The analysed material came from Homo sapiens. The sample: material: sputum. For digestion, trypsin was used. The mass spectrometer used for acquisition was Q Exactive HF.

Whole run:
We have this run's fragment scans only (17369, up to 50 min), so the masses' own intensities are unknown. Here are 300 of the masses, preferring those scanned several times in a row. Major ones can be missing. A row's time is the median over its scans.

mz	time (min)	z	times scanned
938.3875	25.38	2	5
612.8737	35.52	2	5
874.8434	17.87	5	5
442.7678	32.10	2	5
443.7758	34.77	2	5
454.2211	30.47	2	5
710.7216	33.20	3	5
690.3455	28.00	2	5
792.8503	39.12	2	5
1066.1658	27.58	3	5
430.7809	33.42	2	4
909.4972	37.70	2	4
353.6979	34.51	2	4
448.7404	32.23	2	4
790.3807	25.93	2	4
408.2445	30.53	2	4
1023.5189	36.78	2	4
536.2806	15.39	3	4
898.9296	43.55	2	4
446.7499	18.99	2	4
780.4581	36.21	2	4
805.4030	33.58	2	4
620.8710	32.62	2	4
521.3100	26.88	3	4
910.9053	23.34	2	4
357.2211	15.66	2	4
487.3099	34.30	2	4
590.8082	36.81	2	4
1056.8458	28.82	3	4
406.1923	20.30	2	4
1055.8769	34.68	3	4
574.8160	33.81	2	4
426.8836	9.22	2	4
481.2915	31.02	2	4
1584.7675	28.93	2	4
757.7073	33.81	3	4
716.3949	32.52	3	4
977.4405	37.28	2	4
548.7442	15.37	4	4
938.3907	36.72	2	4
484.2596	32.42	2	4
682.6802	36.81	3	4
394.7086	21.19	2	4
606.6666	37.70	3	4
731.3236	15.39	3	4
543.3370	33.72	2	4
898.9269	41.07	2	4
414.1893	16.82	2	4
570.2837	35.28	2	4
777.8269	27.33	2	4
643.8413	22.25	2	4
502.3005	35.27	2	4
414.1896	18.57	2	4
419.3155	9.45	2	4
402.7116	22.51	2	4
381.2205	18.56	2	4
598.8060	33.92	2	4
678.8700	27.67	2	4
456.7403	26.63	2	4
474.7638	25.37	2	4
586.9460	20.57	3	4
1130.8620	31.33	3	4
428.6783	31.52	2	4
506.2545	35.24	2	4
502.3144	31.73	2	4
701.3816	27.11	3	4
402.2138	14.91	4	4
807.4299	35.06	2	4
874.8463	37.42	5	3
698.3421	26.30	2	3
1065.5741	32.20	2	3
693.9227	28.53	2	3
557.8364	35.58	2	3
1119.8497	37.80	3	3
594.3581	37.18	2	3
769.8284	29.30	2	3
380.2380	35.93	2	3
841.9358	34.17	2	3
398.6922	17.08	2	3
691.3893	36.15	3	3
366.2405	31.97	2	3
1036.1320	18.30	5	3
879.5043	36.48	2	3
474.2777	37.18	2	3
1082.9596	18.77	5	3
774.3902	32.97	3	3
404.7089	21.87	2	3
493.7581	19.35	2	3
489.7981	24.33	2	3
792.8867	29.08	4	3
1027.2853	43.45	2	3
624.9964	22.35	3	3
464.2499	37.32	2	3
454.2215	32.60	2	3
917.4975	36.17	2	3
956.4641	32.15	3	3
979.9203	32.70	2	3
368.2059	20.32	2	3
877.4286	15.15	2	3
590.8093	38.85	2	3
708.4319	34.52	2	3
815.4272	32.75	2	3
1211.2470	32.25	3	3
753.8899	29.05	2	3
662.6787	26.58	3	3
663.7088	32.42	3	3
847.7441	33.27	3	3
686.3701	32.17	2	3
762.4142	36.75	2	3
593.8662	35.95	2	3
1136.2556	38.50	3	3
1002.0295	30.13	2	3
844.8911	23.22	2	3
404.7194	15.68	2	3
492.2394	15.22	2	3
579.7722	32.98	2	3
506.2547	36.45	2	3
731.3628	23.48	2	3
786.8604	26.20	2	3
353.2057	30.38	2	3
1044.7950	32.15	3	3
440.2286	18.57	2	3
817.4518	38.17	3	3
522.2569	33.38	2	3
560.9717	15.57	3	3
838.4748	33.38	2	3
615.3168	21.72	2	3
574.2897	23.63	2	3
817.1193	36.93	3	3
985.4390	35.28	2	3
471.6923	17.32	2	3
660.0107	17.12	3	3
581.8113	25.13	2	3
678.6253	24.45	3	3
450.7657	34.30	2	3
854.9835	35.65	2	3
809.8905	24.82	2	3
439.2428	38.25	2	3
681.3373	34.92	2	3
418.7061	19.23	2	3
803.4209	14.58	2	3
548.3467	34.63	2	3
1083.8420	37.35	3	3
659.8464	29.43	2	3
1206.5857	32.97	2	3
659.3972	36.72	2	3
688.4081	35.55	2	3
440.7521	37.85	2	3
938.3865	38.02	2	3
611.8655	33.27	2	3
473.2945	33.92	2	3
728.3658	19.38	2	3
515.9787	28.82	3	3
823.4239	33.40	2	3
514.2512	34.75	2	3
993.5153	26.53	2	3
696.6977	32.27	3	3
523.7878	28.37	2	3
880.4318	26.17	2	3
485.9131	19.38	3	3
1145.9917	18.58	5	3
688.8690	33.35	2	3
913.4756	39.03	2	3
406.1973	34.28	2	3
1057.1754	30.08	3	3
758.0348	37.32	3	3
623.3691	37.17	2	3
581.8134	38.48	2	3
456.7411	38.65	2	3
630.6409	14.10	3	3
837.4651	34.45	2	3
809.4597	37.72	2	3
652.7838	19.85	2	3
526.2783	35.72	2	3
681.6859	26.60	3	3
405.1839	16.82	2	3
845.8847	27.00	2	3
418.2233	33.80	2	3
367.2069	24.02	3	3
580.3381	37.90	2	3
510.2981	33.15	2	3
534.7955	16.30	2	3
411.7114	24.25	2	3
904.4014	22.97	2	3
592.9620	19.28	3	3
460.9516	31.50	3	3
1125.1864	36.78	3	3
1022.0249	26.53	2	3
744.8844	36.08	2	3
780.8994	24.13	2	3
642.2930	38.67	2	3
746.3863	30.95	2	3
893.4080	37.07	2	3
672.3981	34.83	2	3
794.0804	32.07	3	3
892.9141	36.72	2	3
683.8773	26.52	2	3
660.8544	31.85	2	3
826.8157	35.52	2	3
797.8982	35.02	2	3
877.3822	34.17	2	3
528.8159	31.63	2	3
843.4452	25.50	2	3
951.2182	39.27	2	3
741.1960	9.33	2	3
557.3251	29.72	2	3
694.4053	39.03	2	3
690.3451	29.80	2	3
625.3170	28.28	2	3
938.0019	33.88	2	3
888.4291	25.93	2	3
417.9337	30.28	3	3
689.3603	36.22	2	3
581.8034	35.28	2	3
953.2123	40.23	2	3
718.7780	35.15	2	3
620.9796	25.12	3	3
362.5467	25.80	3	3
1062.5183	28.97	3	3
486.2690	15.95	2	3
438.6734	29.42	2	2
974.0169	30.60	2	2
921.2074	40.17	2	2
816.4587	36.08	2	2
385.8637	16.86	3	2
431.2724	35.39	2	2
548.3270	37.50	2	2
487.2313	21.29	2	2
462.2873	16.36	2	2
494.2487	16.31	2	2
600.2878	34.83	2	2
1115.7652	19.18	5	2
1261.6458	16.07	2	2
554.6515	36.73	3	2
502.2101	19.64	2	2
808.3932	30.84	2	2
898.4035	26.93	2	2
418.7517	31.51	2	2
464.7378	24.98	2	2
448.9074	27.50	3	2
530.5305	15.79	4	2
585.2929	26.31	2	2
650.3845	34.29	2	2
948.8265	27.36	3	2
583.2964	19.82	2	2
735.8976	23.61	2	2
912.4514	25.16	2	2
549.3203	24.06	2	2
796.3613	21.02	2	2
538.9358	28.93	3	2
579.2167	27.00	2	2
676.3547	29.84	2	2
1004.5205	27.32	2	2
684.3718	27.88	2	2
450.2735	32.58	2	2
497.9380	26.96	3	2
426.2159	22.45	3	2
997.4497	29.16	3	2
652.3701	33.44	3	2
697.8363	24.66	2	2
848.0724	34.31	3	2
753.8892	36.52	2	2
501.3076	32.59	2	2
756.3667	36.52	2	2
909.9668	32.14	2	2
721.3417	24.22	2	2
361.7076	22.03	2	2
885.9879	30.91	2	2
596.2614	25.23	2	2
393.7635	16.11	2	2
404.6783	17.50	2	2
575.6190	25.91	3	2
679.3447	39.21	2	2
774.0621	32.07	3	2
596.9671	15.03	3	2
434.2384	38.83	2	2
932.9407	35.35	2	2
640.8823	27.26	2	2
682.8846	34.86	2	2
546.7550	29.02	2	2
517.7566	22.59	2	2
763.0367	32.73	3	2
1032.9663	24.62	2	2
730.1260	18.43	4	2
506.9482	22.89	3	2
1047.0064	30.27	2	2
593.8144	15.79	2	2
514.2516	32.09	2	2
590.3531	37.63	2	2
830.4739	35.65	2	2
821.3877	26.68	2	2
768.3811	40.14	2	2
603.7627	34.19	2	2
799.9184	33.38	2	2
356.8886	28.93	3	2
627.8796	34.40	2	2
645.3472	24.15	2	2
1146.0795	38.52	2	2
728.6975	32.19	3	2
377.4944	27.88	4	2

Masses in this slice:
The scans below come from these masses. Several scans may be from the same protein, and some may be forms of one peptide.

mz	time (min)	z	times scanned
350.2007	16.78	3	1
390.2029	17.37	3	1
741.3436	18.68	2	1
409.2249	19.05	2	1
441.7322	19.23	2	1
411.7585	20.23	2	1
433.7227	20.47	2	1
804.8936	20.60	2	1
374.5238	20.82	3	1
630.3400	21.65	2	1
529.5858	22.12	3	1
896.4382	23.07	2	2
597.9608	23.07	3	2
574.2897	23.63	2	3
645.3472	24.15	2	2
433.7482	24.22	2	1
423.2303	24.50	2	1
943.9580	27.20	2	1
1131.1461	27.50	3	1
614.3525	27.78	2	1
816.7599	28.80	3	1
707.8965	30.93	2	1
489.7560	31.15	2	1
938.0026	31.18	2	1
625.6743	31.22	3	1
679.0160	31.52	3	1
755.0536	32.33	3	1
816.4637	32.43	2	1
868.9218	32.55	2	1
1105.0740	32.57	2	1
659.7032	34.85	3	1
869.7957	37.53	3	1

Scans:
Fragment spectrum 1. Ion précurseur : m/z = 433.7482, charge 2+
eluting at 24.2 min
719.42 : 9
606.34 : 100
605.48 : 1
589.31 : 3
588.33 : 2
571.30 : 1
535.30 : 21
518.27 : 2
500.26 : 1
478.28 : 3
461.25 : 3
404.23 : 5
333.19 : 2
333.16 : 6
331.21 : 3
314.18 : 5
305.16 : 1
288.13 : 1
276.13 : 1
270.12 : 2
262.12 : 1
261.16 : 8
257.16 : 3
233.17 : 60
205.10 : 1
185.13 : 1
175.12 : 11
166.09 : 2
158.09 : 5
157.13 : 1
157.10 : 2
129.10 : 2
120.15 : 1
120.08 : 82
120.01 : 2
ID: FIAGFGVR, very strong, 99%
Ion assignments: 120.08 Imm-F | 129.10 int. GV-CO | 157.10 int. GV | 157.13 int. IA-CO | 158.09 y1-NH3 | 175.12 y1 | 185.13 int. IA | 205.10 int. GF | 233.17 a2 | 257.16 y2-NH3 | 261.16 b2 | 262.12 int. GFG | 276.13 int. AGF | 331.21 y3 | 333.16 int. AGFG | 461.25 y4-NH3 | 478.28 y4 | 518.27 b5-H2O | 535.30 y5 | 589.31 y6-NH3 | 606.34 y6 | 719.42 y7

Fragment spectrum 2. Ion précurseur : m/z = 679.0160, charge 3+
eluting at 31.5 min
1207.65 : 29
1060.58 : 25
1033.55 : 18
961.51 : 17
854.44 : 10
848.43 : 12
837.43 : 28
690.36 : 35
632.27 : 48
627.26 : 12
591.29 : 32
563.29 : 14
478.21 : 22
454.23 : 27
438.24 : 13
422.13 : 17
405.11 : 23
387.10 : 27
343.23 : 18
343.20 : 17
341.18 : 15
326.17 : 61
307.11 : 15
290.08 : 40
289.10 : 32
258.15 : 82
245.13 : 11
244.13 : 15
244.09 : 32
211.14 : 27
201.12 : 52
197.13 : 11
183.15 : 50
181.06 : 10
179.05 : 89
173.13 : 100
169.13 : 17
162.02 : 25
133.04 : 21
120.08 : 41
ID: SLGLPENHIVFPVPIDQC[+57.0215], very strong, 99%
Ion assignments: 120.08 Imm-F | 133.04 Imm-C(cam) | 169.13 int. PV-CO | 173.13 a2 | 179.05 y1 | 183.15 int. LP-CO | 197.13 int. PV | 201.12 b2 | 211.14 int. LP | 244.09 int. EN | 245.13 int. FP | 258.15 b3 | 289.10 y2-H2O | 290.08 y2-NH3 | 307.11 y2 | 326.17 int. PID | 405.11 y3-NH3 | 422.13 y3 | 454.23 int. LPEN | 478.21 int. PENH | 591.29 int. PENHI | 632.27 y5 | 690.36 int. PENHIV | 848.43 b8 | 961.51 b9 | 1060.58 b10 | 1207.65 b11

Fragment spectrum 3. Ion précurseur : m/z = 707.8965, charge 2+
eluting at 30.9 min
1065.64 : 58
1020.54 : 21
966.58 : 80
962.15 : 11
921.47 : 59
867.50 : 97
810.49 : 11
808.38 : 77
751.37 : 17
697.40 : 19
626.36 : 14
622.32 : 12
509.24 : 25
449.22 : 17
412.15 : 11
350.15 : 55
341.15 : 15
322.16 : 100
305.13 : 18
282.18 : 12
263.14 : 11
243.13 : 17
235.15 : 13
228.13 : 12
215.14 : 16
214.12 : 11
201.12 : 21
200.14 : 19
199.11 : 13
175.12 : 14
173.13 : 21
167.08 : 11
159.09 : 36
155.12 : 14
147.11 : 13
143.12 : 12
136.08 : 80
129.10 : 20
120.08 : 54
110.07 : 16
ID: WYVVGLAGN[-17.0265]AILR, moderate, 70%; else something unlisted, very weak, 30%
Ion assignments: 136.08 Imm-Y | 159.09 Imm-W | 175.12 y1 | 235.15 int. YV-CO | 263.14 int. YV | 322.16 a2 | 350.15 b2 | 449.22 b3 | 626.36 y6 | 697.40 y7 | 810.49 y8 | 867.50 y9 | 966.58 y10 | 1065.64 y11

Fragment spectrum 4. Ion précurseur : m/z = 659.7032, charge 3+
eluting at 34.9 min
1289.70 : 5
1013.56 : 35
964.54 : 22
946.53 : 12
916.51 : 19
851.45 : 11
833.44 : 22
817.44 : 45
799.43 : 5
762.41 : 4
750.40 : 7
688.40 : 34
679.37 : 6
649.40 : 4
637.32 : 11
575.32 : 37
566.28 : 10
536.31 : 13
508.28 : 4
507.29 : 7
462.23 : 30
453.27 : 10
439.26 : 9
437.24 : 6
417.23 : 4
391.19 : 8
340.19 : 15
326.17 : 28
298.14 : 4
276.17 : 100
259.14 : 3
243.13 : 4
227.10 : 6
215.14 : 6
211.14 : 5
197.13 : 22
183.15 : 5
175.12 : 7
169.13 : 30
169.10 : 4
ID: APEPLELTLPVELLADTR, very strong, 99%
Ion assignments: 169.10 b2 | 169.13 int. PV-CO | 175.12 y1 | 183.15 int. PL-CO | 197.13 int. PV | 211.14 int. PL | 215.14 int. LT | 227.10 int. PE | 243.13 int. LE | 259.14 y2-NH3 | 276.17 y2 | 298.14 b3 | 326.17 int. PVE | 340.19 int. EPL | 391.19 y3 | 437.24 int. PEPL | 439.26 int. LPVE | 453.27 int. PLEL | 462.23 y4 | 507.29 y9++ | 508.28 b5 | 566.28 int. PEPLE | 575.32 y5 | 637.32 b6 | 679.37 int. PEPLEL | 688.40 y6 | 750.40 b7 | 799.43 y7-H2O | 817.44 y7 | 833.44 b8-H2O | 851.45 b8 | 916.51 y8 | 946.53 b9-H2O | 964.54 b9 | 1013.56 y9 | 1289.70 b12

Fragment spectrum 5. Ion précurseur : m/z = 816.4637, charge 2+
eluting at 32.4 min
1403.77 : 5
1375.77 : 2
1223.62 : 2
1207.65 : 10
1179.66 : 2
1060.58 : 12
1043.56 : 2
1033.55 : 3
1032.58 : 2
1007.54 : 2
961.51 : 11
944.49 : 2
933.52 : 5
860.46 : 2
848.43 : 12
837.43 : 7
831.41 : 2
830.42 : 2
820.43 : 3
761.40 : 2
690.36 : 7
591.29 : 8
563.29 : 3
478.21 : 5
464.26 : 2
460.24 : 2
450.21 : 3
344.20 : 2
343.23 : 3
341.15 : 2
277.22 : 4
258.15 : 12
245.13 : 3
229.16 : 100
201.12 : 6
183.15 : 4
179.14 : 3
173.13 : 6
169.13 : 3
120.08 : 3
Compared with scan 2, the neutral mass is about 403.11 Da lighter. The peaks in common include that scan's b2, b3, b8, b9, b10 and b11. Moved by the same mass: scan 2's y5 to 229.16 (y2 here).
ID: SLGLPENHIVFPVPI, very strong, 99%
Ion assignments: 120.08 Imm-F | 173.13 a2 | 201.12 b2 | 229.16 y2 | 245.13 int. FP | 258.15 b3 | 341.15 int. PEN | 344.20 int. VFP | 464.26 int. NHIV | 478.21 int. PENH | 591.29 int. PENHI | 690.36 int. PENHIV | 820.43 a8 | 830.42 b8-H2O | 831.41 b8-NH3 | 848.43 b8 | 933.52 a9 | 944.49 b9-NH3 | 961.51 b9 | 1032.58 a10 | 1043.56 b10-NH3 | 1060.58 b10 | 1179.66 a11 | 1207.65 b11 | 1375.77 a13 | 1403.77 b13

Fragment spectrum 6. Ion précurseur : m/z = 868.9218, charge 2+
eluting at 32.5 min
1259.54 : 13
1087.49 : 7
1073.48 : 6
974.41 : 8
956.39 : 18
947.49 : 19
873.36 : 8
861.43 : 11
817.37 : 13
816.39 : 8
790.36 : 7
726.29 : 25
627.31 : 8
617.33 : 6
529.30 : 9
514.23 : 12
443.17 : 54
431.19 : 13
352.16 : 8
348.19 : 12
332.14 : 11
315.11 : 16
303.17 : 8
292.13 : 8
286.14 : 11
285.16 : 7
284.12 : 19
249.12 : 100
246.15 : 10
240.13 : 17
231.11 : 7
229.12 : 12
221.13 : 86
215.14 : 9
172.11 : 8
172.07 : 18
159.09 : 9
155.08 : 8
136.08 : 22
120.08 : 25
ID: TFVPGC[+57.0215]QPGEFTLGNI, strong, 90%
Ion assignments: 120.08 Imm-F | 155.08 int. PG | 172.07 int. GN | 215.14 int. TL | 221.13 a2 | 229.12 y2-NH3 | 231.11 b2-H2O | 246.15 y2 | 249.12 b2 | 284.12 int. PGE | 285.16 y3-H2O | 286.14 y3-NH3 | 303.17 y3 | 315.11 int. PGC[+57.0215] | 348.19 b3 | 431.19 int. PGEF | 443.17 int. PGC[+57.0215]Q | 790.36 b7 | 947.49 y9 | 1073.48 b10

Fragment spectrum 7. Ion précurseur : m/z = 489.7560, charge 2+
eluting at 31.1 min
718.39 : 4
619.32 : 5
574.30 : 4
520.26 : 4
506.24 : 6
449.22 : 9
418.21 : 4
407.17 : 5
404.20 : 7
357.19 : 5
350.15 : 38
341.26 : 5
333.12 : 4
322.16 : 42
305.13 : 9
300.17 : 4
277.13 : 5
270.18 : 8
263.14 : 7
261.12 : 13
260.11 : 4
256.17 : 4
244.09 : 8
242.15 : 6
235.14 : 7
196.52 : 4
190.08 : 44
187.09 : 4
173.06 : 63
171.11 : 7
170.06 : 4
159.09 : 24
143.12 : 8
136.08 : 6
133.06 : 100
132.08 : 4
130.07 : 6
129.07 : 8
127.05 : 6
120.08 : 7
ID: WYVVGLAGN, very strong, 99%
Ion assignments: 129.07 int. AG | 133.06 y1 | 136.08 Imm-Y | 143.12 int. GL-CO | 159.09 Imm-W | 171.11 int. GL | 173.06 y2-NH3 | 190.08 y2 | 235.14 int. YV-CO | 242.15 int. GLA | 244.09 y3-NH3 | 256.17 int. VVG | 261.12 y3 | 263.14 int. YV | 270.18 int. VGL | 322.16 a2 | 350.15 b2 | 449.22 b3 | 718.39 b6

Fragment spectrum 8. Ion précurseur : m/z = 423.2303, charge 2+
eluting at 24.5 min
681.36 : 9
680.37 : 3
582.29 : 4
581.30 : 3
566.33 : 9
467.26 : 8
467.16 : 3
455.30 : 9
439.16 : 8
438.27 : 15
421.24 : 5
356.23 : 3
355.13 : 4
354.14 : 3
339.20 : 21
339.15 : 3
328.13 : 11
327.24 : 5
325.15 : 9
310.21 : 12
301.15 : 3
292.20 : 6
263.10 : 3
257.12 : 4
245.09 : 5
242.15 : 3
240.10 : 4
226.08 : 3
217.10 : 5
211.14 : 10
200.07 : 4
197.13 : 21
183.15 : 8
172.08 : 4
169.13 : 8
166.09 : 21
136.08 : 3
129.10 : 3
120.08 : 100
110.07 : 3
ID: VPLQQNF, strong, 95%
Ion assignments: 120.08 Imm-F | 166.09 y1 | 169.13 a2 | 183.15 int. PL-CO | 197.13 b2 | 211.14 int. PL | 242.15 int. LQ | 257.12 int. QQ | 263.10 y2-NH3 | 292.20 b3-H2O | 310.21 b3 | 339.20 int. PLQ | 421.24 b4-NH3 | 438.27 b4 | 467.26 int. PLQQ | 566.33 b5 | 581.30 int. PLQQN | 680.37 b6

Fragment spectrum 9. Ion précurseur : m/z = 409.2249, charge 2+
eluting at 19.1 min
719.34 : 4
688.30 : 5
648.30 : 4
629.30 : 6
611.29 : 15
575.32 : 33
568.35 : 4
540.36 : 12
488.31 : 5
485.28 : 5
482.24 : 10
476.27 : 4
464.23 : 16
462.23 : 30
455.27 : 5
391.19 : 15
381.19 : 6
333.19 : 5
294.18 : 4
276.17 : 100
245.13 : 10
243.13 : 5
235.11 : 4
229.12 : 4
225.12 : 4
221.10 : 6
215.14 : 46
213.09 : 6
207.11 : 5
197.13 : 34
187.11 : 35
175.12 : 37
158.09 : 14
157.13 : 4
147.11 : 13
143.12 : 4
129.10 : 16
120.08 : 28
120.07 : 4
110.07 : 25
Compared with scan 4, the neutral mass is about 1159.65 Da lighter. Shared peaks include that scan's y1, y2, y3, y4 and y5.
ID: ELLADTR, very strong, 99%
Ion assignments: 158.09 y1-NH3 | 175.12 y1 | 215.14 a2 | 225.12 b2-H2O | 243.13 b2 | 276.17 y2 | 391.19 y3 | 462.23 y4 | 575.32 y5

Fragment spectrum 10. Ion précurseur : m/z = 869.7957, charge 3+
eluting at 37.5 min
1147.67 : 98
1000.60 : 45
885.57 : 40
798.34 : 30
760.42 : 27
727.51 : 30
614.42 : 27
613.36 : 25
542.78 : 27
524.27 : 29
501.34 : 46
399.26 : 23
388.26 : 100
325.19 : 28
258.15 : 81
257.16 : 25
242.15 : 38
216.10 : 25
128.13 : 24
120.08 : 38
ID: GTEGSMATVGLSQQLFDSALLLLQK, strong, 90%
Ion assignments: 120.08 Imm-F | 216.10 int. SQ | 242.15 int. QL | 257.16 y2-H2O | 258.15 y2-NH3 | 388.26 y3 | 501.34 y4 | 614.42 y5 | 727.51 y6 | 885.57 y8 | 1000.60 y9 | 1147.67 y10

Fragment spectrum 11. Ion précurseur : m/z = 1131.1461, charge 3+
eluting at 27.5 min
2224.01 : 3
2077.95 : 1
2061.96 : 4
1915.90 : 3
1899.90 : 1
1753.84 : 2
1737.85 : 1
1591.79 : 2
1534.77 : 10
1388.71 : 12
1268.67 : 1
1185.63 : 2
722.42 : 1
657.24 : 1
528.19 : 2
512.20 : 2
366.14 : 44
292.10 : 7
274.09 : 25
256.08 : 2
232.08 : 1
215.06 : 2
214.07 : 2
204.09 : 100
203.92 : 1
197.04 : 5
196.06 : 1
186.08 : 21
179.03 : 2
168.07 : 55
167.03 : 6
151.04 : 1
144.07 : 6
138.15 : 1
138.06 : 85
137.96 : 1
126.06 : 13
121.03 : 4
ID: unknown

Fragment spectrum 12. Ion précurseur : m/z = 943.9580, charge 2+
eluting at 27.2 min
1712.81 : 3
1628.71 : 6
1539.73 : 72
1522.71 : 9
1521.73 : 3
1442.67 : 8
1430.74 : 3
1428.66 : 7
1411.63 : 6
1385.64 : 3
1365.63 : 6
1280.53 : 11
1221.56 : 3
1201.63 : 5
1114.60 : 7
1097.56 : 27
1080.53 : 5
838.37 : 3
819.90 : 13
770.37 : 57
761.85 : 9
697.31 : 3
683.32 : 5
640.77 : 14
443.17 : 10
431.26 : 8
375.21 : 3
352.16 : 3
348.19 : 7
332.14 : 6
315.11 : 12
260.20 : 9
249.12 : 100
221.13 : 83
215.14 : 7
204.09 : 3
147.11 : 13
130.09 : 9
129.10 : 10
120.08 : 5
Against scan 6, this peptide measures about 150.07 Da heavier. The peaks in common include that scan's b2 and b3. Moved by the same mass: that scan's y9 to 1097.56 (y10 here).
ID: TFVPGC[+57.0215]QPGEFTLGNIK plus a sodium ion in place of a proton (+21.982 Da), site not determined, strong, 90%
Ion assignments: 120.08 Imm-F | 129.10 y1-H2O | 130.09 y1-NH3 | 147.11 y1 | 215.14 int. TL | 221.13 a2 | 249.12 b2 | 260.20 y2 | 315.11 int. PGC[+57.0215] | 348.19 b3 | 431.26 y4 | 443.17 int. PGC[+57.0215]Q | 761.85 y14-NH3++ | 770.37 y14++ | 819.90 y15++ | 1080.53 y10-NH3 | 1097.56 y10 | 1442.67 y13 | 1521.73 y14-H2O | 1522.71 y14-NH3 | 1539.73 y14

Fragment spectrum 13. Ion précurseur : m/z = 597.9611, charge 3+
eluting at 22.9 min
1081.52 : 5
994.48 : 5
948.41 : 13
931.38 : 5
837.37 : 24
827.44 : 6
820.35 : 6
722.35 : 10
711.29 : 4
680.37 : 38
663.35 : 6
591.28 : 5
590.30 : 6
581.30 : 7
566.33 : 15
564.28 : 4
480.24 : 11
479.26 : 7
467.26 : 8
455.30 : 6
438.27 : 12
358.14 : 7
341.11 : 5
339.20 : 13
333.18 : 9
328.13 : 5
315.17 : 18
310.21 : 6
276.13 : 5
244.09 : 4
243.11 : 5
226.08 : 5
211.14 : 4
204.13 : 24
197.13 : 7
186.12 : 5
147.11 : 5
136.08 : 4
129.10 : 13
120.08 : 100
Compared with scan 8, the neutral mass is about 946.42 Da heavier. Shared peaks include that scan's b2, b3, b4, b5 and b6.
ID: VPLQQNFQDNQFQ[+0.9840]GK, strong, 95%
Ion assignments: 120.08 Imm-F | 129.10 y1-H2O | 147.11 y1 | 186.12 y2-H2O | 197.13 b2 | 204.13 y2 | 211.14 int. PL | 243.11 int. QN | 244.09 int. QD | 276.13 int. FQ | 310.21 b3 | 315.17 y3-H2O | 333.18 y3 | 339.20 int. PLQ | 358.14 int. QDN | 438.27 b4 | 467.26 int. PLQQ | 480.24 y4 | 566.33 b5 | 581.30 int. PLQQN | 591.28 y5-NH3 | 663.35 b6-NH3 | 680.37 b6 | 722.35 y6 | 820.35 y7-NH3 | 827.44 b7 | 837.37 y7 | 948.41 y8-NH3

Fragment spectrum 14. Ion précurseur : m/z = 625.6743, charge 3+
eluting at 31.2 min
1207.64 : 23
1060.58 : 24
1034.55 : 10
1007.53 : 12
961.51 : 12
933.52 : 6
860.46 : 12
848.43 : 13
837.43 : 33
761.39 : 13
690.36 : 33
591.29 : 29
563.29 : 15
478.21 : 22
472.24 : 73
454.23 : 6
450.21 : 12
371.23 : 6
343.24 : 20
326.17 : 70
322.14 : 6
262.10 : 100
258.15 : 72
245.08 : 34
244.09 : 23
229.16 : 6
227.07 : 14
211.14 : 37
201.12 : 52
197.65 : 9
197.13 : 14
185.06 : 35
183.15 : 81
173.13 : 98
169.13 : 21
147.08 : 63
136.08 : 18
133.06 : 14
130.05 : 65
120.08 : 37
Relative to scan 2, this peptide measures about 160.03 Da lighter. Recurring here: that scan's b2, b3, b8, b9, b10 and b11. Moved by the same mass: scan 2's y2 to 147.08 (y1 here), y3 to 262.10 (y2 here), y5 to 472.24 (y4 here).
ID: SLGLPENHIVFPVPIDQ, very strong, 99%
Ion assignments: 120.08 Imm-F | 130.05 y1-NH3 | 147.08 y1 | 169.13 int. PV-CO | 173.13 a2 | 183.15 int. LP-CO | 197.13 int. PV | 201.12 b2 | 211.14 int. LP | 244.09 y2-H2O | 245.08 y2-NH3 | 258.15 b3 | 262.10 y2 | 326.17 int. PID | 343.24 a4 | 371.23 b4 | 454.23 y4-H2O | 472.24 y4 | 478.21 int. PENH | 591.29 int. PENHI | 690.36 int. PENHIV | 848.43 b8 | 933.52 a9 | 961.51 b9 | 1060.58 b10 | 1207.64 b11

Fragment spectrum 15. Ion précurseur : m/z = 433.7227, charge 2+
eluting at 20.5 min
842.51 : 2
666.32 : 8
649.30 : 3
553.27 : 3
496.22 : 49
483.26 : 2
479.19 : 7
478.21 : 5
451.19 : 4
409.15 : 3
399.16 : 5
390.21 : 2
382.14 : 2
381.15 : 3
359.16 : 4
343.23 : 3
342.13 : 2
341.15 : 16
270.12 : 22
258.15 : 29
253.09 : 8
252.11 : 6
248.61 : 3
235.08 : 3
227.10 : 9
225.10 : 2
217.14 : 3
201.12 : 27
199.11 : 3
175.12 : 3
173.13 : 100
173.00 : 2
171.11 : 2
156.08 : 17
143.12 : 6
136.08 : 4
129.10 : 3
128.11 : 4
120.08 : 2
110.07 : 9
ID: SLGLPENH, very strong, 99%
Ion assignments: 110.07 Imm-H | 143.12 int. LG-CO | 156.08 y1 | 171.11 int. LG | 173.13 a2 | 199.11 int. PE-CO | 201.12 b2 | 227.10 int. PE | 248.61 y4++ | 252.11 y2-H2O | 253.09 y2-NH3 | 258.15 b3 | 270.12 y2 | 341.15 int. PEN | 381.15 y3-H2O | 382.14 y3-NH3 | 390.21 y7++ | 399.16 y3 | 478.21 y4-H2O | 479.19 y4-NH3 | 496.22 y4 | 649.30 y6-NH3 | 666.32 y6

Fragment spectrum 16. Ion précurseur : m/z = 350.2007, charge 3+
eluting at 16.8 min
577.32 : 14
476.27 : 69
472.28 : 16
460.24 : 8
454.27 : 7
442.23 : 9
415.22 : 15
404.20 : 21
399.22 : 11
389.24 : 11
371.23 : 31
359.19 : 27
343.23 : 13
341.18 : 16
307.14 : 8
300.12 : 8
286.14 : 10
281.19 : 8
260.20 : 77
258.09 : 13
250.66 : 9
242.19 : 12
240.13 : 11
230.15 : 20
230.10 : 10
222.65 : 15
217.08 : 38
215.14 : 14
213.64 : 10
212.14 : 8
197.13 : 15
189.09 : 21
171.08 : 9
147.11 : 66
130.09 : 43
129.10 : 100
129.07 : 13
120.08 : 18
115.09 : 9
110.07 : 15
ID: TKELTSELK, very strong, 99%
Ion assignments: 129.10 y1-H2O | 130.09 y1-NH3 | 147.11 y1 | 171.08 int. TS-H2O | 189.09 int. TS | 197.13 int. LT-H2O | 212.14 b2-H2O | 215.14 int. LT | 217.08 int. SE | 230.15 b2 | 242.19 y2-H2O | 260.20 y2 | 341.18 b3-H2O | 359.19 b3 | 371.23 y3-H2O | 389.24 y3 | 454.27 b4-H2O | 472.28 b4 | 476.27 y4 | 577.32 y5

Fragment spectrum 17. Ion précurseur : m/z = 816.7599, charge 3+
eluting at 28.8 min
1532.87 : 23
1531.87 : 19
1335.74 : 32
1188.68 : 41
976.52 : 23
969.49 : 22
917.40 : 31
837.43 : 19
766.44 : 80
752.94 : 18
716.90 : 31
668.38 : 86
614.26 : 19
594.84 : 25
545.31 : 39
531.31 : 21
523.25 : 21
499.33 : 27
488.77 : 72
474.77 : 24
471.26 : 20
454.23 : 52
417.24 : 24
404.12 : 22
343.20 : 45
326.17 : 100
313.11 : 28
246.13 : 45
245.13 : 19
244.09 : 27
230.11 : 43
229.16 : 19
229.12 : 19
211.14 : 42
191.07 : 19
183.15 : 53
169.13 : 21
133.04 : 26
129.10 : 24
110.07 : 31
ID: KSLGLPENHIVFPVPIDQC[+57.0215]IDG, strong, 90%
Ion assignments: 110.07 Imm-H | 133.04 Imm-C(cam) | 183.15 int. LP-CO | 191.07 y2 | 211.14 int. LP | 229.12 int. ID | 244.09 int. EN | 245.13 int. FP | 326.17 int. PID | 404.12 int. DQC[+57.0215] | 454.23 int. LPEN | 488.77 b9++ | 499.33 b5 | 545.31 b10++ | 594.84 b11++ | 614.26 int. PIDQC[+57.0215] | 668.38 b12++ | 716.90 b13++ | 766.44 b14++ | 917.40 y8 | 976.52 b9 | 1188.68 b11 | 1335.74 b12 | 1531.87 b14 | 1532.87 b14 iso1

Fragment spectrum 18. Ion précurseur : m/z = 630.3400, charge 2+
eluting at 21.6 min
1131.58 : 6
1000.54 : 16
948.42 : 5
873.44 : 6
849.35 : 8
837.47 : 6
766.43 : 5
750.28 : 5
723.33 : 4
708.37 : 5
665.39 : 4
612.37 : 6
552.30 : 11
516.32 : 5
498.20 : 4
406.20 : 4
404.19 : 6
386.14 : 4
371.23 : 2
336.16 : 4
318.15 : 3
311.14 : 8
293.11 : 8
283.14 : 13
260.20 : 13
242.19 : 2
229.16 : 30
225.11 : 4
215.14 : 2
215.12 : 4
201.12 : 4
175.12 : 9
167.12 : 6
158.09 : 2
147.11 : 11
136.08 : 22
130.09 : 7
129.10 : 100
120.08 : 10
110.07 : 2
ID: KMYATIYELK, very strong, 99%
Ion assignments: 129.10 y1-H2O | 130.09 y1-NH3 | 136.08 Imm-Y | 147.11 y1 | 242.19 y2-H2O | 260.20 y2 | 318.15 int. YAT-H2O | 336.16 int. YAT | 371.23 y3-H2O | 406.20 int. IYE | 552.30 y4 | 665.39 y5 | 708.37 b6 | 766.43 y6 | 837.47 y7 | 1000.54 y8 | 1131.58 y9

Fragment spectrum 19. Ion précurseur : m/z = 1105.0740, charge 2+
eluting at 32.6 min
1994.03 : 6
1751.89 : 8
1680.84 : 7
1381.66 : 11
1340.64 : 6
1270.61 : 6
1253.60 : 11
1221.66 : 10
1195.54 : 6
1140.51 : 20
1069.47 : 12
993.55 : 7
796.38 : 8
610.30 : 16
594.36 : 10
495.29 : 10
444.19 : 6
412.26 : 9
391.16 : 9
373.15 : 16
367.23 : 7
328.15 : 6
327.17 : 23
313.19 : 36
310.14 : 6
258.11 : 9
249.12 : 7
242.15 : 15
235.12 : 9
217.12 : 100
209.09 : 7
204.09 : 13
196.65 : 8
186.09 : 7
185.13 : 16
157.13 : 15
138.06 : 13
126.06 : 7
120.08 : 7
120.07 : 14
ID: ALQVTVPHFLDWSGEALQPT, strong, 90%
Ion assignments: 120.07 y1 | 120.08 Imm-F | 157.13 a2 | 185.13 b2 | 217.12 y2 | 235.12 int. PH | 242.15 int. LQ | 258.11 int. GEA | 313.19 b3 | 327.17 y3-H2O | 328.15 y3-NH3 | 412.26 b4 | 495.29 b5-H2O | 594.36 b6-H2O | 610.30 int. PHFLD | 796.38 int. PHFLDW | 993.55 b9 | 1221.66 b11 | 1680.84 b15 | 1751.89 b16

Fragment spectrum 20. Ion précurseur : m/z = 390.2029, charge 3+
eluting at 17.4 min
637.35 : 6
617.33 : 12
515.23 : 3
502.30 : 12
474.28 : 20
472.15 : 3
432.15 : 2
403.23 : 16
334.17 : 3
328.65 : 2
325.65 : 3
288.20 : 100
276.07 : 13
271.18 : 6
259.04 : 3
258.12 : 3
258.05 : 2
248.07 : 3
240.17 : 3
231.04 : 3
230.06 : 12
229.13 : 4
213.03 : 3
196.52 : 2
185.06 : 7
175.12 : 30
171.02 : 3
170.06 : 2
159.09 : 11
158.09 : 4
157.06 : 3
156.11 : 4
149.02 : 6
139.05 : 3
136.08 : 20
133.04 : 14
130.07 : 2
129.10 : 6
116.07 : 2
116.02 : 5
ID: KKC[+57.0215]DYWIR, very strong, 99%
Ion assignments: 129.10 b2++ | 133.04 Imm-C(cam) | 136.08 Imm-Y | 158.09 y1-NH3 | 159.09 Imm-W | 175.12 y1 | 229.13 y3-NH3++ | 240.17 b2-NH3 | 248.07 int. C[+57.0215]D-CO | 258.12 b4-NH3++ | 271.18 y2-NH3 | 276.07 int. C[+57.0215]D | 288.20 y2 | 474.28 y3 | 515.23 b4-NH3 | 637.35 y4

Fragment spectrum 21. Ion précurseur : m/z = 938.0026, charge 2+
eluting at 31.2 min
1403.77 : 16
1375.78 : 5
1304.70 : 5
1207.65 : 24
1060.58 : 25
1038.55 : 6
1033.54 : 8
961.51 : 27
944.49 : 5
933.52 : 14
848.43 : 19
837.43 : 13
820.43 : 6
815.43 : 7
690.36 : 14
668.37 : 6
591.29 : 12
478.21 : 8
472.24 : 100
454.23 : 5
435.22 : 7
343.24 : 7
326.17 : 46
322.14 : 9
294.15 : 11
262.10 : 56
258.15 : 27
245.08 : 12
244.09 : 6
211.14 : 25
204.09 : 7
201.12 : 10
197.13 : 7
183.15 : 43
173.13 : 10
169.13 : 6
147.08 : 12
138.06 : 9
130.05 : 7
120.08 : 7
Same neutral mass as scan 14, in a different charge state and at about the same time. The peaks in common include scan 14's b3, b8, b9, b10, b11, y1, y2 and y4.
ID: SLGLPENHIVFPVPIDQ, very strong, 99%
Ion assignments: 120.08 Imm-F | 130.05 y1-NH3 | 147.08 y1 | 169.13 int. PV-CO | 173.13 a2 | 183.15 int. LP-CO | 197.13 int. PV | 201.12 b2 | 211.14 int. LP | 244.09 y2-H2O | 245.08 y2-NH3 | 258.15 b3 | 262.10 y2 | 326.17 int. PID | 454.23 y4-H2O | 472.24 y4 | 478.21 int. PENH | 591.29 int. PENHI | 668.37 y6 | 690.36 int. PENHIV | 815.43 y7 | 820.43 a8 | 848.43 b8 | 933.52 a9 | 944.49 b9-NH3 | 961.51 b9 | 1060.58 b10 | 1207.65 b11 | 1304.70 b12 | 1375.78 a13 | 1403.77 b13

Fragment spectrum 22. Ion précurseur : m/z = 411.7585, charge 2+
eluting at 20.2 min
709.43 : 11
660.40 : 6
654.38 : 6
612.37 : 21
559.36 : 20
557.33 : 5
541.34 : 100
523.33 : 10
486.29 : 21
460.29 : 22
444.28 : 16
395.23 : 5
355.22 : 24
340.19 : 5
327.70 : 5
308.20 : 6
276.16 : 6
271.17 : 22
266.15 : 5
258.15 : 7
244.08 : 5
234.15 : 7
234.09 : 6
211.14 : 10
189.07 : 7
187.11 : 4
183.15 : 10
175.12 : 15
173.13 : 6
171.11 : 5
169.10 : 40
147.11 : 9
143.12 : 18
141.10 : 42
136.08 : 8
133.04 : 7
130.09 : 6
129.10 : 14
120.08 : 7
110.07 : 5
ID: IPAPPLSK, very strong, 99%
Ion assignments: 129.10 y1-H2O | 130.09 y1-NH3 | 141.10 int. PA-CO | 147.11 y1 | 169.10 int. PA | 183.15 a2 | 211.14 b2 | 234.15 y2 | 266.15 int. PAP | 271.17 y5++ | 308.20 int. PPL | 355.22 y7++ | 395.23 int. PPLS | 444.28 y4 | 523.33 y5-H2O | 541.34 y5 | 612.37 y6 | 709.43 y7

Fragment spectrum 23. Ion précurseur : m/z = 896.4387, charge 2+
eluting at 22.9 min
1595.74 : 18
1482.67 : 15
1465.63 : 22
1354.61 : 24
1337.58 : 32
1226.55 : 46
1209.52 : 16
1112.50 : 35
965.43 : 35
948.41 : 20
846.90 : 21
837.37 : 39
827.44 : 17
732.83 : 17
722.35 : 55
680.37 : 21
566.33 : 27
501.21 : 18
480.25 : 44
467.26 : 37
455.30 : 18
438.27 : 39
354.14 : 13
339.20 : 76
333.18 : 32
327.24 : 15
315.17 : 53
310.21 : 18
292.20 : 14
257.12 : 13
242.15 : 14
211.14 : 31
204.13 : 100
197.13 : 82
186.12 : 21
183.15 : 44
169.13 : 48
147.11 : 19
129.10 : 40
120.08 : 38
The same neutral mass as scan 13, at another charge and at about the same time. Shared peaks include scan 13's b6, b7, y1, y2, y3, y4, y6 and y7.
ID: VPLQQNFQDNQFQ[+0.9840]GK, very strong, 99%
Ion assignments: 120.08 Imm-F | 129.10 y1-H2O | 147.11 y1 | 169.13 a2 | 183.15 int. PL-CO | 186.12 y2-H2O | 197.13 b2 | 204.13 y2 | 211.14 int. PL | 242.15 int. LQ | 257.12 int. QQ | 292.20 b3-H2O | 310.21 b3 | 315.17 y3-H2O | 333.18 y3 | 339.20 int. PLQ | 438.27 b4 | 467.26 int. PLQQ | 480.25 y4 | 566.33 b5 | 680.37 b6 | 722.35 y6 | 732.83 y12-H2O++ | 827.44 b7 | 837.37 y7 | 846.90 y14++ | 948.41 y8-NH3 | 965.43 y8 | 1112.50 y9 | 1209.52 y10-NH3 | 1226.55 y10 | 1337.58 y11-NH3 | 1354.61 y11 | 1465.63 y12-NH3 | 1482.67 y12 | 1595.74 y13

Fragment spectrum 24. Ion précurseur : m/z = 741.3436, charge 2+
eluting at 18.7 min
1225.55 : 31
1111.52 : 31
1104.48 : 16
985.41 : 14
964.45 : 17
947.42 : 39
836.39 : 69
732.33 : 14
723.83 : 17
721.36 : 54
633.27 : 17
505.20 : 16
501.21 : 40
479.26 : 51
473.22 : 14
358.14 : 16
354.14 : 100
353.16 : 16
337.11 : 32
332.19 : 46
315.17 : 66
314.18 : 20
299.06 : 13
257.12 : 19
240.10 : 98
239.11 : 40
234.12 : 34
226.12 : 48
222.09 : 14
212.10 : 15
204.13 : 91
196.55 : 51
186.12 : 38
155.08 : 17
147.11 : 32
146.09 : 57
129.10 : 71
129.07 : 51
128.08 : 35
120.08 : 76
ID: QQNFQDNQFQGK, very strong, 99%
Ion assignments: 120.08 Imm-F | 129.10 y1-H2O | 147.11 y1 | 186.12 y2-H2O | 204.13 y2 | 239.11 b2-H2O | 240.10 b2-NH3 | 257.12 b2 | 314.18 y3-H2O | 315.17 y3-NH3 | 332.19 y3 | 353.16 b3-H2O | 354.14 b3-NH3 | 358.14 int. QDN | 479.26 y4 | 501.21 b4-NH3 | 505.20 int. NFQD | 721.36 y6 | 732.33 parent-H2O++ | 836.39 y7 | 947.42 y8-NH3 | 964.45 y8 | 985.41 b8-H2O | 1111.52 y9 | 1225.55 y10

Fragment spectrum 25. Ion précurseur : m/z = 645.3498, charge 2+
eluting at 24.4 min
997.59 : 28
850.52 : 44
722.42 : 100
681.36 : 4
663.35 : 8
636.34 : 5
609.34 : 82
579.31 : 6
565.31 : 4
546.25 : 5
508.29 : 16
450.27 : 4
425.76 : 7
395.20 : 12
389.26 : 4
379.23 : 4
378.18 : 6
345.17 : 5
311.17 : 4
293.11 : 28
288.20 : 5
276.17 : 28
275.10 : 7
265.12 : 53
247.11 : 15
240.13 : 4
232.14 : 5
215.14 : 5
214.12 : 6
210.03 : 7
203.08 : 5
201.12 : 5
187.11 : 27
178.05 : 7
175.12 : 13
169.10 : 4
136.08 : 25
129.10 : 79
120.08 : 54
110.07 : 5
ID: EYFKITLYGR, very strong, 99%
Ion assignments: 120.08 Imm-F | 136.08 Imm-Y | 175.12 y1 | 215.14 int. IT | 232.14 y2 | 265.12 a2 | 275.10 b2-H2O | 276.17 int. FK | 293.11 b2 | 378.18 y3-NH3 | 389.26 int. FKI | 395.20 y3 | 425.76 y7++ | 508.29 y4 | 609.34 y5 | 636.34 parent-H2O++ | 663.35 b5-H2O | 681.36 b5 | 722.42 y6 | 850.52 y7 | 997.59 y8

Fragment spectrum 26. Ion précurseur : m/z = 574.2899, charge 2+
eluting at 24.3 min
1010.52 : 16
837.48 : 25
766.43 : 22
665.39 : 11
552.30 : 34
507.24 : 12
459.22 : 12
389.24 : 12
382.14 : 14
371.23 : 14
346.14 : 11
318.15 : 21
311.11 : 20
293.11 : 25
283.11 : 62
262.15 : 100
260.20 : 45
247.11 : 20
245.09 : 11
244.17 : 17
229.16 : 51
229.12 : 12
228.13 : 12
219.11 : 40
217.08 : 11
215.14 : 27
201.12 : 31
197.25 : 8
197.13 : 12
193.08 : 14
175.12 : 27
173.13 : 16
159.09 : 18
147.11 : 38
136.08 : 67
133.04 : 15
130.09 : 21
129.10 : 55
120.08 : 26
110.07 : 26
Against scan 18, the neutral mass is about 112.10 Da lighter. Recurring here: scan 18's y1, y2, y4, y5, y6 and y7.
ID: M[+15.9949]YATIYELK, very strong, 99%
Ion assignments: 129.10 y1-H2O | 130.09 y1-NH3 | 136.08 Imm-Y | 147.11 y1 | 247.11 b2-CH4SO | 260.20 y2 | 283.11 a2 | 311.11 b2 | 318.15 b3-CH4SO | 371.23 y3-H2O | 382.14 b3 | 389.24 y3 | 507.24 int. TIYE | 552.30 y4 | 665.39 y5 | 766.43 y6 | 837.48 y7

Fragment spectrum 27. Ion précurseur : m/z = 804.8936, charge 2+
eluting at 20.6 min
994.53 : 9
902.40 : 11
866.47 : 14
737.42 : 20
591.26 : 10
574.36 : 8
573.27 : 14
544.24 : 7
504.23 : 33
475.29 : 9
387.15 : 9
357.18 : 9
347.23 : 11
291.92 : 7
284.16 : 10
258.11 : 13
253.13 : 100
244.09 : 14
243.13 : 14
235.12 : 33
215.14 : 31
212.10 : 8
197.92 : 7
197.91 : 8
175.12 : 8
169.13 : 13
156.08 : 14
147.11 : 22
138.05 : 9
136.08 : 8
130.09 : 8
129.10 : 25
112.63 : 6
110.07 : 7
ID: IENEEQEYVQTVK, very strong, 99%
Ion assignments: 129.10 y1-H2O | 130.09 y1-NH3 | 136.08 Imm-Y | 147.11 y1 | 215.14 a2 | 243.13 b2 | 347.23 y3 | 357.18 b3 | 387.15 int. EEQ | 475.29 y4 | 574.36 y5 | 737.42 y6 | 866.47 y7 | 994.53 y8

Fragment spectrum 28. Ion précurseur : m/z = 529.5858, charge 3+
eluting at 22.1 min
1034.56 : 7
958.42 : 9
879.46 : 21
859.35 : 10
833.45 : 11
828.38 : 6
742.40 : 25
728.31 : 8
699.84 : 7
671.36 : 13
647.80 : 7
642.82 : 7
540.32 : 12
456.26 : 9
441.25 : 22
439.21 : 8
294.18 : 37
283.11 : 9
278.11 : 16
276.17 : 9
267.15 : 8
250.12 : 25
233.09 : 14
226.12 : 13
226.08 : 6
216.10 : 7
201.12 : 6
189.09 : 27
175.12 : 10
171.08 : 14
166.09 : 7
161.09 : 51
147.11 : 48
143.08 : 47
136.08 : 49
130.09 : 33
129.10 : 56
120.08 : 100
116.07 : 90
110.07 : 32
ID: STNYNQHAMVFFK, very strong, 99%
Ion assignments: 110.07 Imm-H | 120.08 Imm-F | 129.10 y1-H2O | 130.09 y1-NH3 | 136.08 Imm-Y | 147.11 y1 | 161.09 a2 | 171.08 b2-H2O | 189.09 b2 | 216.10 int. TN | 250.12 int. NY-CO | 276.17 y2-H2O | 278.11 int. NY | 294.18 y2 | 439.21 int. HAMV | 441.25 y3 | 540.32 y4 | 642.82 y10++ | 671.36 y5 | 699.84 y11++ | 742.40 y6 | 879.46 y7

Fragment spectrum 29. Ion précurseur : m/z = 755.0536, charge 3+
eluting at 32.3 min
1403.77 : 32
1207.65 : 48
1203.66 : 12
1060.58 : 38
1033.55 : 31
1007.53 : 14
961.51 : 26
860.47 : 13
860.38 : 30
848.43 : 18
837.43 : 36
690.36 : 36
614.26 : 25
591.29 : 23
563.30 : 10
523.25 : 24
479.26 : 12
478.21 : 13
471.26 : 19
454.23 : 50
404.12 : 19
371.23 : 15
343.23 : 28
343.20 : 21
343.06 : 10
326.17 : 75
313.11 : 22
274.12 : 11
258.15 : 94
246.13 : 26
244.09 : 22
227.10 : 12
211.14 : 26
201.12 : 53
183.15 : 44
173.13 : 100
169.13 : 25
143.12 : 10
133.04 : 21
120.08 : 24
Compared with scan 2, the neutral mass is about 228.11 Da heavier. The peaks in common include that scan's b2, b3, b8, b9, b10 and b11. Moved by the same mass: that scan's y5 to 860.38 (y8 here).
ID: SLGLPENHIVFPVPIDQCIDG, strong, 90%
Ion assignments: 120.08 Imm-F | 173.13 a2 | 183.15 int. LP-CO | 201.12 b2 | 211.14 int. LP | 227.10 int. PE | 244.09 int. EN | 258.15 b3 | 326.17 int. PID | 343.23 a4 | 371.23 b4 | 454.23 int. LPEN | 478.21 int. PENH | 591.29 int. PENHI | 690.36 int. PENHIV | 848.43 b8 | 860.38 y8 | 961.51 b9 | 1060.58 b10 | 1207.65 b11 | 1403.77 b13

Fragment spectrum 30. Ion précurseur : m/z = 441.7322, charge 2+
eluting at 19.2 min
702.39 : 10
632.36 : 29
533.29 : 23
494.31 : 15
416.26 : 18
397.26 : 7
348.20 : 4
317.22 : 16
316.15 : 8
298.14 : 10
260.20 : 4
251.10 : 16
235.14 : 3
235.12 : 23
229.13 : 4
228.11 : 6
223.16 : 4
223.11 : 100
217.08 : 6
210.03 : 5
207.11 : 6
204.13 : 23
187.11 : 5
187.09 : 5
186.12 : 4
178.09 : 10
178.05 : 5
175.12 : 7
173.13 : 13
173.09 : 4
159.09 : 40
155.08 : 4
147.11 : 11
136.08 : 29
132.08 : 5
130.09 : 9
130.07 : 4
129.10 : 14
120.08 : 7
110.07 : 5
ID: SYVSEIGK, very strong, 99%
Ion assignments: 129.10 y1-H2O | 130.09 y1-NH3 | 136.08 Imm-Y | 147.11 y1 | 186.12 y2-H2O | 187.11 y2-NH3 | 204.13 y2 | 217.08 int. SE | 223.11 a2 | 251.10 b2 | 298.14 int. VSE-H2O | 316.15 int. VSE | 317.22 y3 | 533.29 y5 | 632.36 y6

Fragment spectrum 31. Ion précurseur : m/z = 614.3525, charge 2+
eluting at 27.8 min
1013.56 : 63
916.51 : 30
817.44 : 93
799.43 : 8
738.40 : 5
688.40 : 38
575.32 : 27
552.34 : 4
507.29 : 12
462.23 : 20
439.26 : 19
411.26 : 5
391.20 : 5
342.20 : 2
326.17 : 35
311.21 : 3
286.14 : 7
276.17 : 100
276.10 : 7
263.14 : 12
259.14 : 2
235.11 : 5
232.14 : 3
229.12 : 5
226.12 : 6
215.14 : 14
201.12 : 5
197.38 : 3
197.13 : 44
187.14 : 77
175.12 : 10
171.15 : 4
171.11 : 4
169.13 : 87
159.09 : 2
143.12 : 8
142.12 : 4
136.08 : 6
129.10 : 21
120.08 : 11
Relative to scan 9, the neutral mass is about 410.26 Da heavier. Recurring here: that scan's y1, y2, y3, y4 and y5.
ID: TLPVELLADTR, very strong, 99%
Ion assignments: 175.12 y1 | 187.14 a2 | 197.13 b2-H2O | 201.12 int. VE-CO | 215.14 b2 | 229.12 int. VE | 259.14 y2-NH3 | 276.17 y2 | 326.17 int. PVE | 342.20 int. VEL | 391.20 y3 | 411.26 b4 | 439.26 int. LPVE | 462.23 y4 | 507.29 y9++ | 552.34 int. PVELL | 575.32 y5 | 688.40 y6 | 799.43 y7-H2O | 817.44 y7 | 916.51 y8 | 1013.56 y9

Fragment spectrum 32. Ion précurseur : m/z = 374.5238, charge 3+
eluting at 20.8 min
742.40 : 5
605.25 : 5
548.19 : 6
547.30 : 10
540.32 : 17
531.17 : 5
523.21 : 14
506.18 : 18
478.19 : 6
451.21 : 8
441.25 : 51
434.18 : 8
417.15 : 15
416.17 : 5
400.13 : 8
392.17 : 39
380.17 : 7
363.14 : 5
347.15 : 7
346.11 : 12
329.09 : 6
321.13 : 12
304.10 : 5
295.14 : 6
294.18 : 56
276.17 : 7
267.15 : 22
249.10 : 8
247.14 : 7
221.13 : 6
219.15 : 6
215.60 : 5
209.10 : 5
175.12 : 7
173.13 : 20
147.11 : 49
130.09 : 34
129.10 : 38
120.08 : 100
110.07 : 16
Against scan 28, the neutral mass is about 465.19 Da lighter. Recurring here: that scan's y1, y2, y3, y4 and y6.
ID: NQHAMVFFK, very strong, 99%
Ion assignments: 110.07 Imm-H | 120.08 Imm-F | 129.10 y1-H2O | 130.09 y1-NH3 | 147.11 y1 | 209.10 int. HA | 219.15 int. VF-CO | 221.13 y3++ | 247.14 int. VF | 267.15 int. FF-CO | 276.17 y2-H2O | 294.18 y2 | 295.14 int. FF | 363.14 b3-NH3 | 380.17 b3 | 434.18 b4-NH3 | 441.25 y3 | 451.21 b4 | 540.32 y4 | 742.40 y6

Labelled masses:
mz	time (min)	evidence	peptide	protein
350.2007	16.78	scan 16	TKELTSELK	LCN2
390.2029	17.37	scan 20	KKC[+57.0215]DYWIR	LCN2
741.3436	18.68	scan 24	QQNFQDNQFQGK	LCN2
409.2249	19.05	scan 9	ELLADTR	BPIFB2
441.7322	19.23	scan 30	SYVSEIGK	BPIFB2
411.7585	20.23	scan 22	IPAPPLSK	LCN2
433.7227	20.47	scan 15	SLGLPENH	LCN2
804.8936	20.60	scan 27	IENEEQEYVQTVK	ANXA1
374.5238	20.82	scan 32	NQHAMVFFK	LCN2
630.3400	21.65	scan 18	KMYATIYELK	LCN2
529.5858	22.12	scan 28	STNYNQHAMVFFK	LCN2
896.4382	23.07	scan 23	VPLQQNFQDNQFQ[+0.9840]GK	LCN2
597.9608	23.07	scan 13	VPLQQNFQDNQFQ[+0.9840]GK	LCN2
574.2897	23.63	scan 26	M[+15.9949]YATIYELK	LCN2
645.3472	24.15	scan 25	EYFKITLYGR	LCN2
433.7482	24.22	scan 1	FIAGFGVR	BPIFB2
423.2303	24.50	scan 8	VPLQQNF	LCN2
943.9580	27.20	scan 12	TFVPGC[+57.0215]QPGEFTLGNIK and a sodium ion in place of a proton (+21.982 Da), position not fixed by the fragments	LCN2
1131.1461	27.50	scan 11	no label	-
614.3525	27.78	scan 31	TLPVELLADTR	BPIFB2
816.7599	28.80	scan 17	KSLGLPENHIVFPVPIDQC[+57.0215]IDG	LCN2
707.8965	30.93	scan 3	WYVVGLAGN[-17.0265]AILR (uncertain)	LCN2, if the peptide is right
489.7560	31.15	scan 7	WYVVGLAGN	LCN2
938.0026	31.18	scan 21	SLGLPENHIVFPVPIDQ	LCN2
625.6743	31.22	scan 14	SLGLPENHIVFPVPIDQ	LCN2
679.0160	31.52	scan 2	SLGLPENHIVFPVPIDQC[+57.0215]	LCN2
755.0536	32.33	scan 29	SLGLPENHIVFPVPIDQCIDG	LCN2
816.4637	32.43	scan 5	SLGLPENHIVFPVPI	LCN2
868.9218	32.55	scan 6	TFVPGC[+57.0215]QPGEFTLGNI	LCN2
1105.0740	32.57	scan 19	ALQVTVPHFLDWSGEALQPT	BPIFB2
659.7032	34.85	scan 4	APEPLELTLPVELLADTR	BPIFB2
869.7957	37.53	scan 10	GTEGSMATVGLSQQLFDSALLLLQK	BPIFB2

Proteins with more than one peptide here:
- Scans 1, 4, 9, 10, 19, 30 and 31: 7 peptides of BPI fold-containing family B member 2 (BPIFB2, Q8N4F0). These scans cover residues 35-42, 48-67, 83-90, 104-121 and 249-273 of its 458 residues.
- Scans 2, 5, 6, 7, 8, 12, 13, 14, 15, 16, 17, 18, 20, 21, 22, 23, 24, 25, 26, 28, 29 and 32: 20 peptides of Neutrophil gelatinase-associated lipocalin (LCN2, P80188). These scans cover residues 28-59, 70-79, 94-118, 132-144, 151-169 and 177-198 of its 198 residues. Scan 3 may belong here too.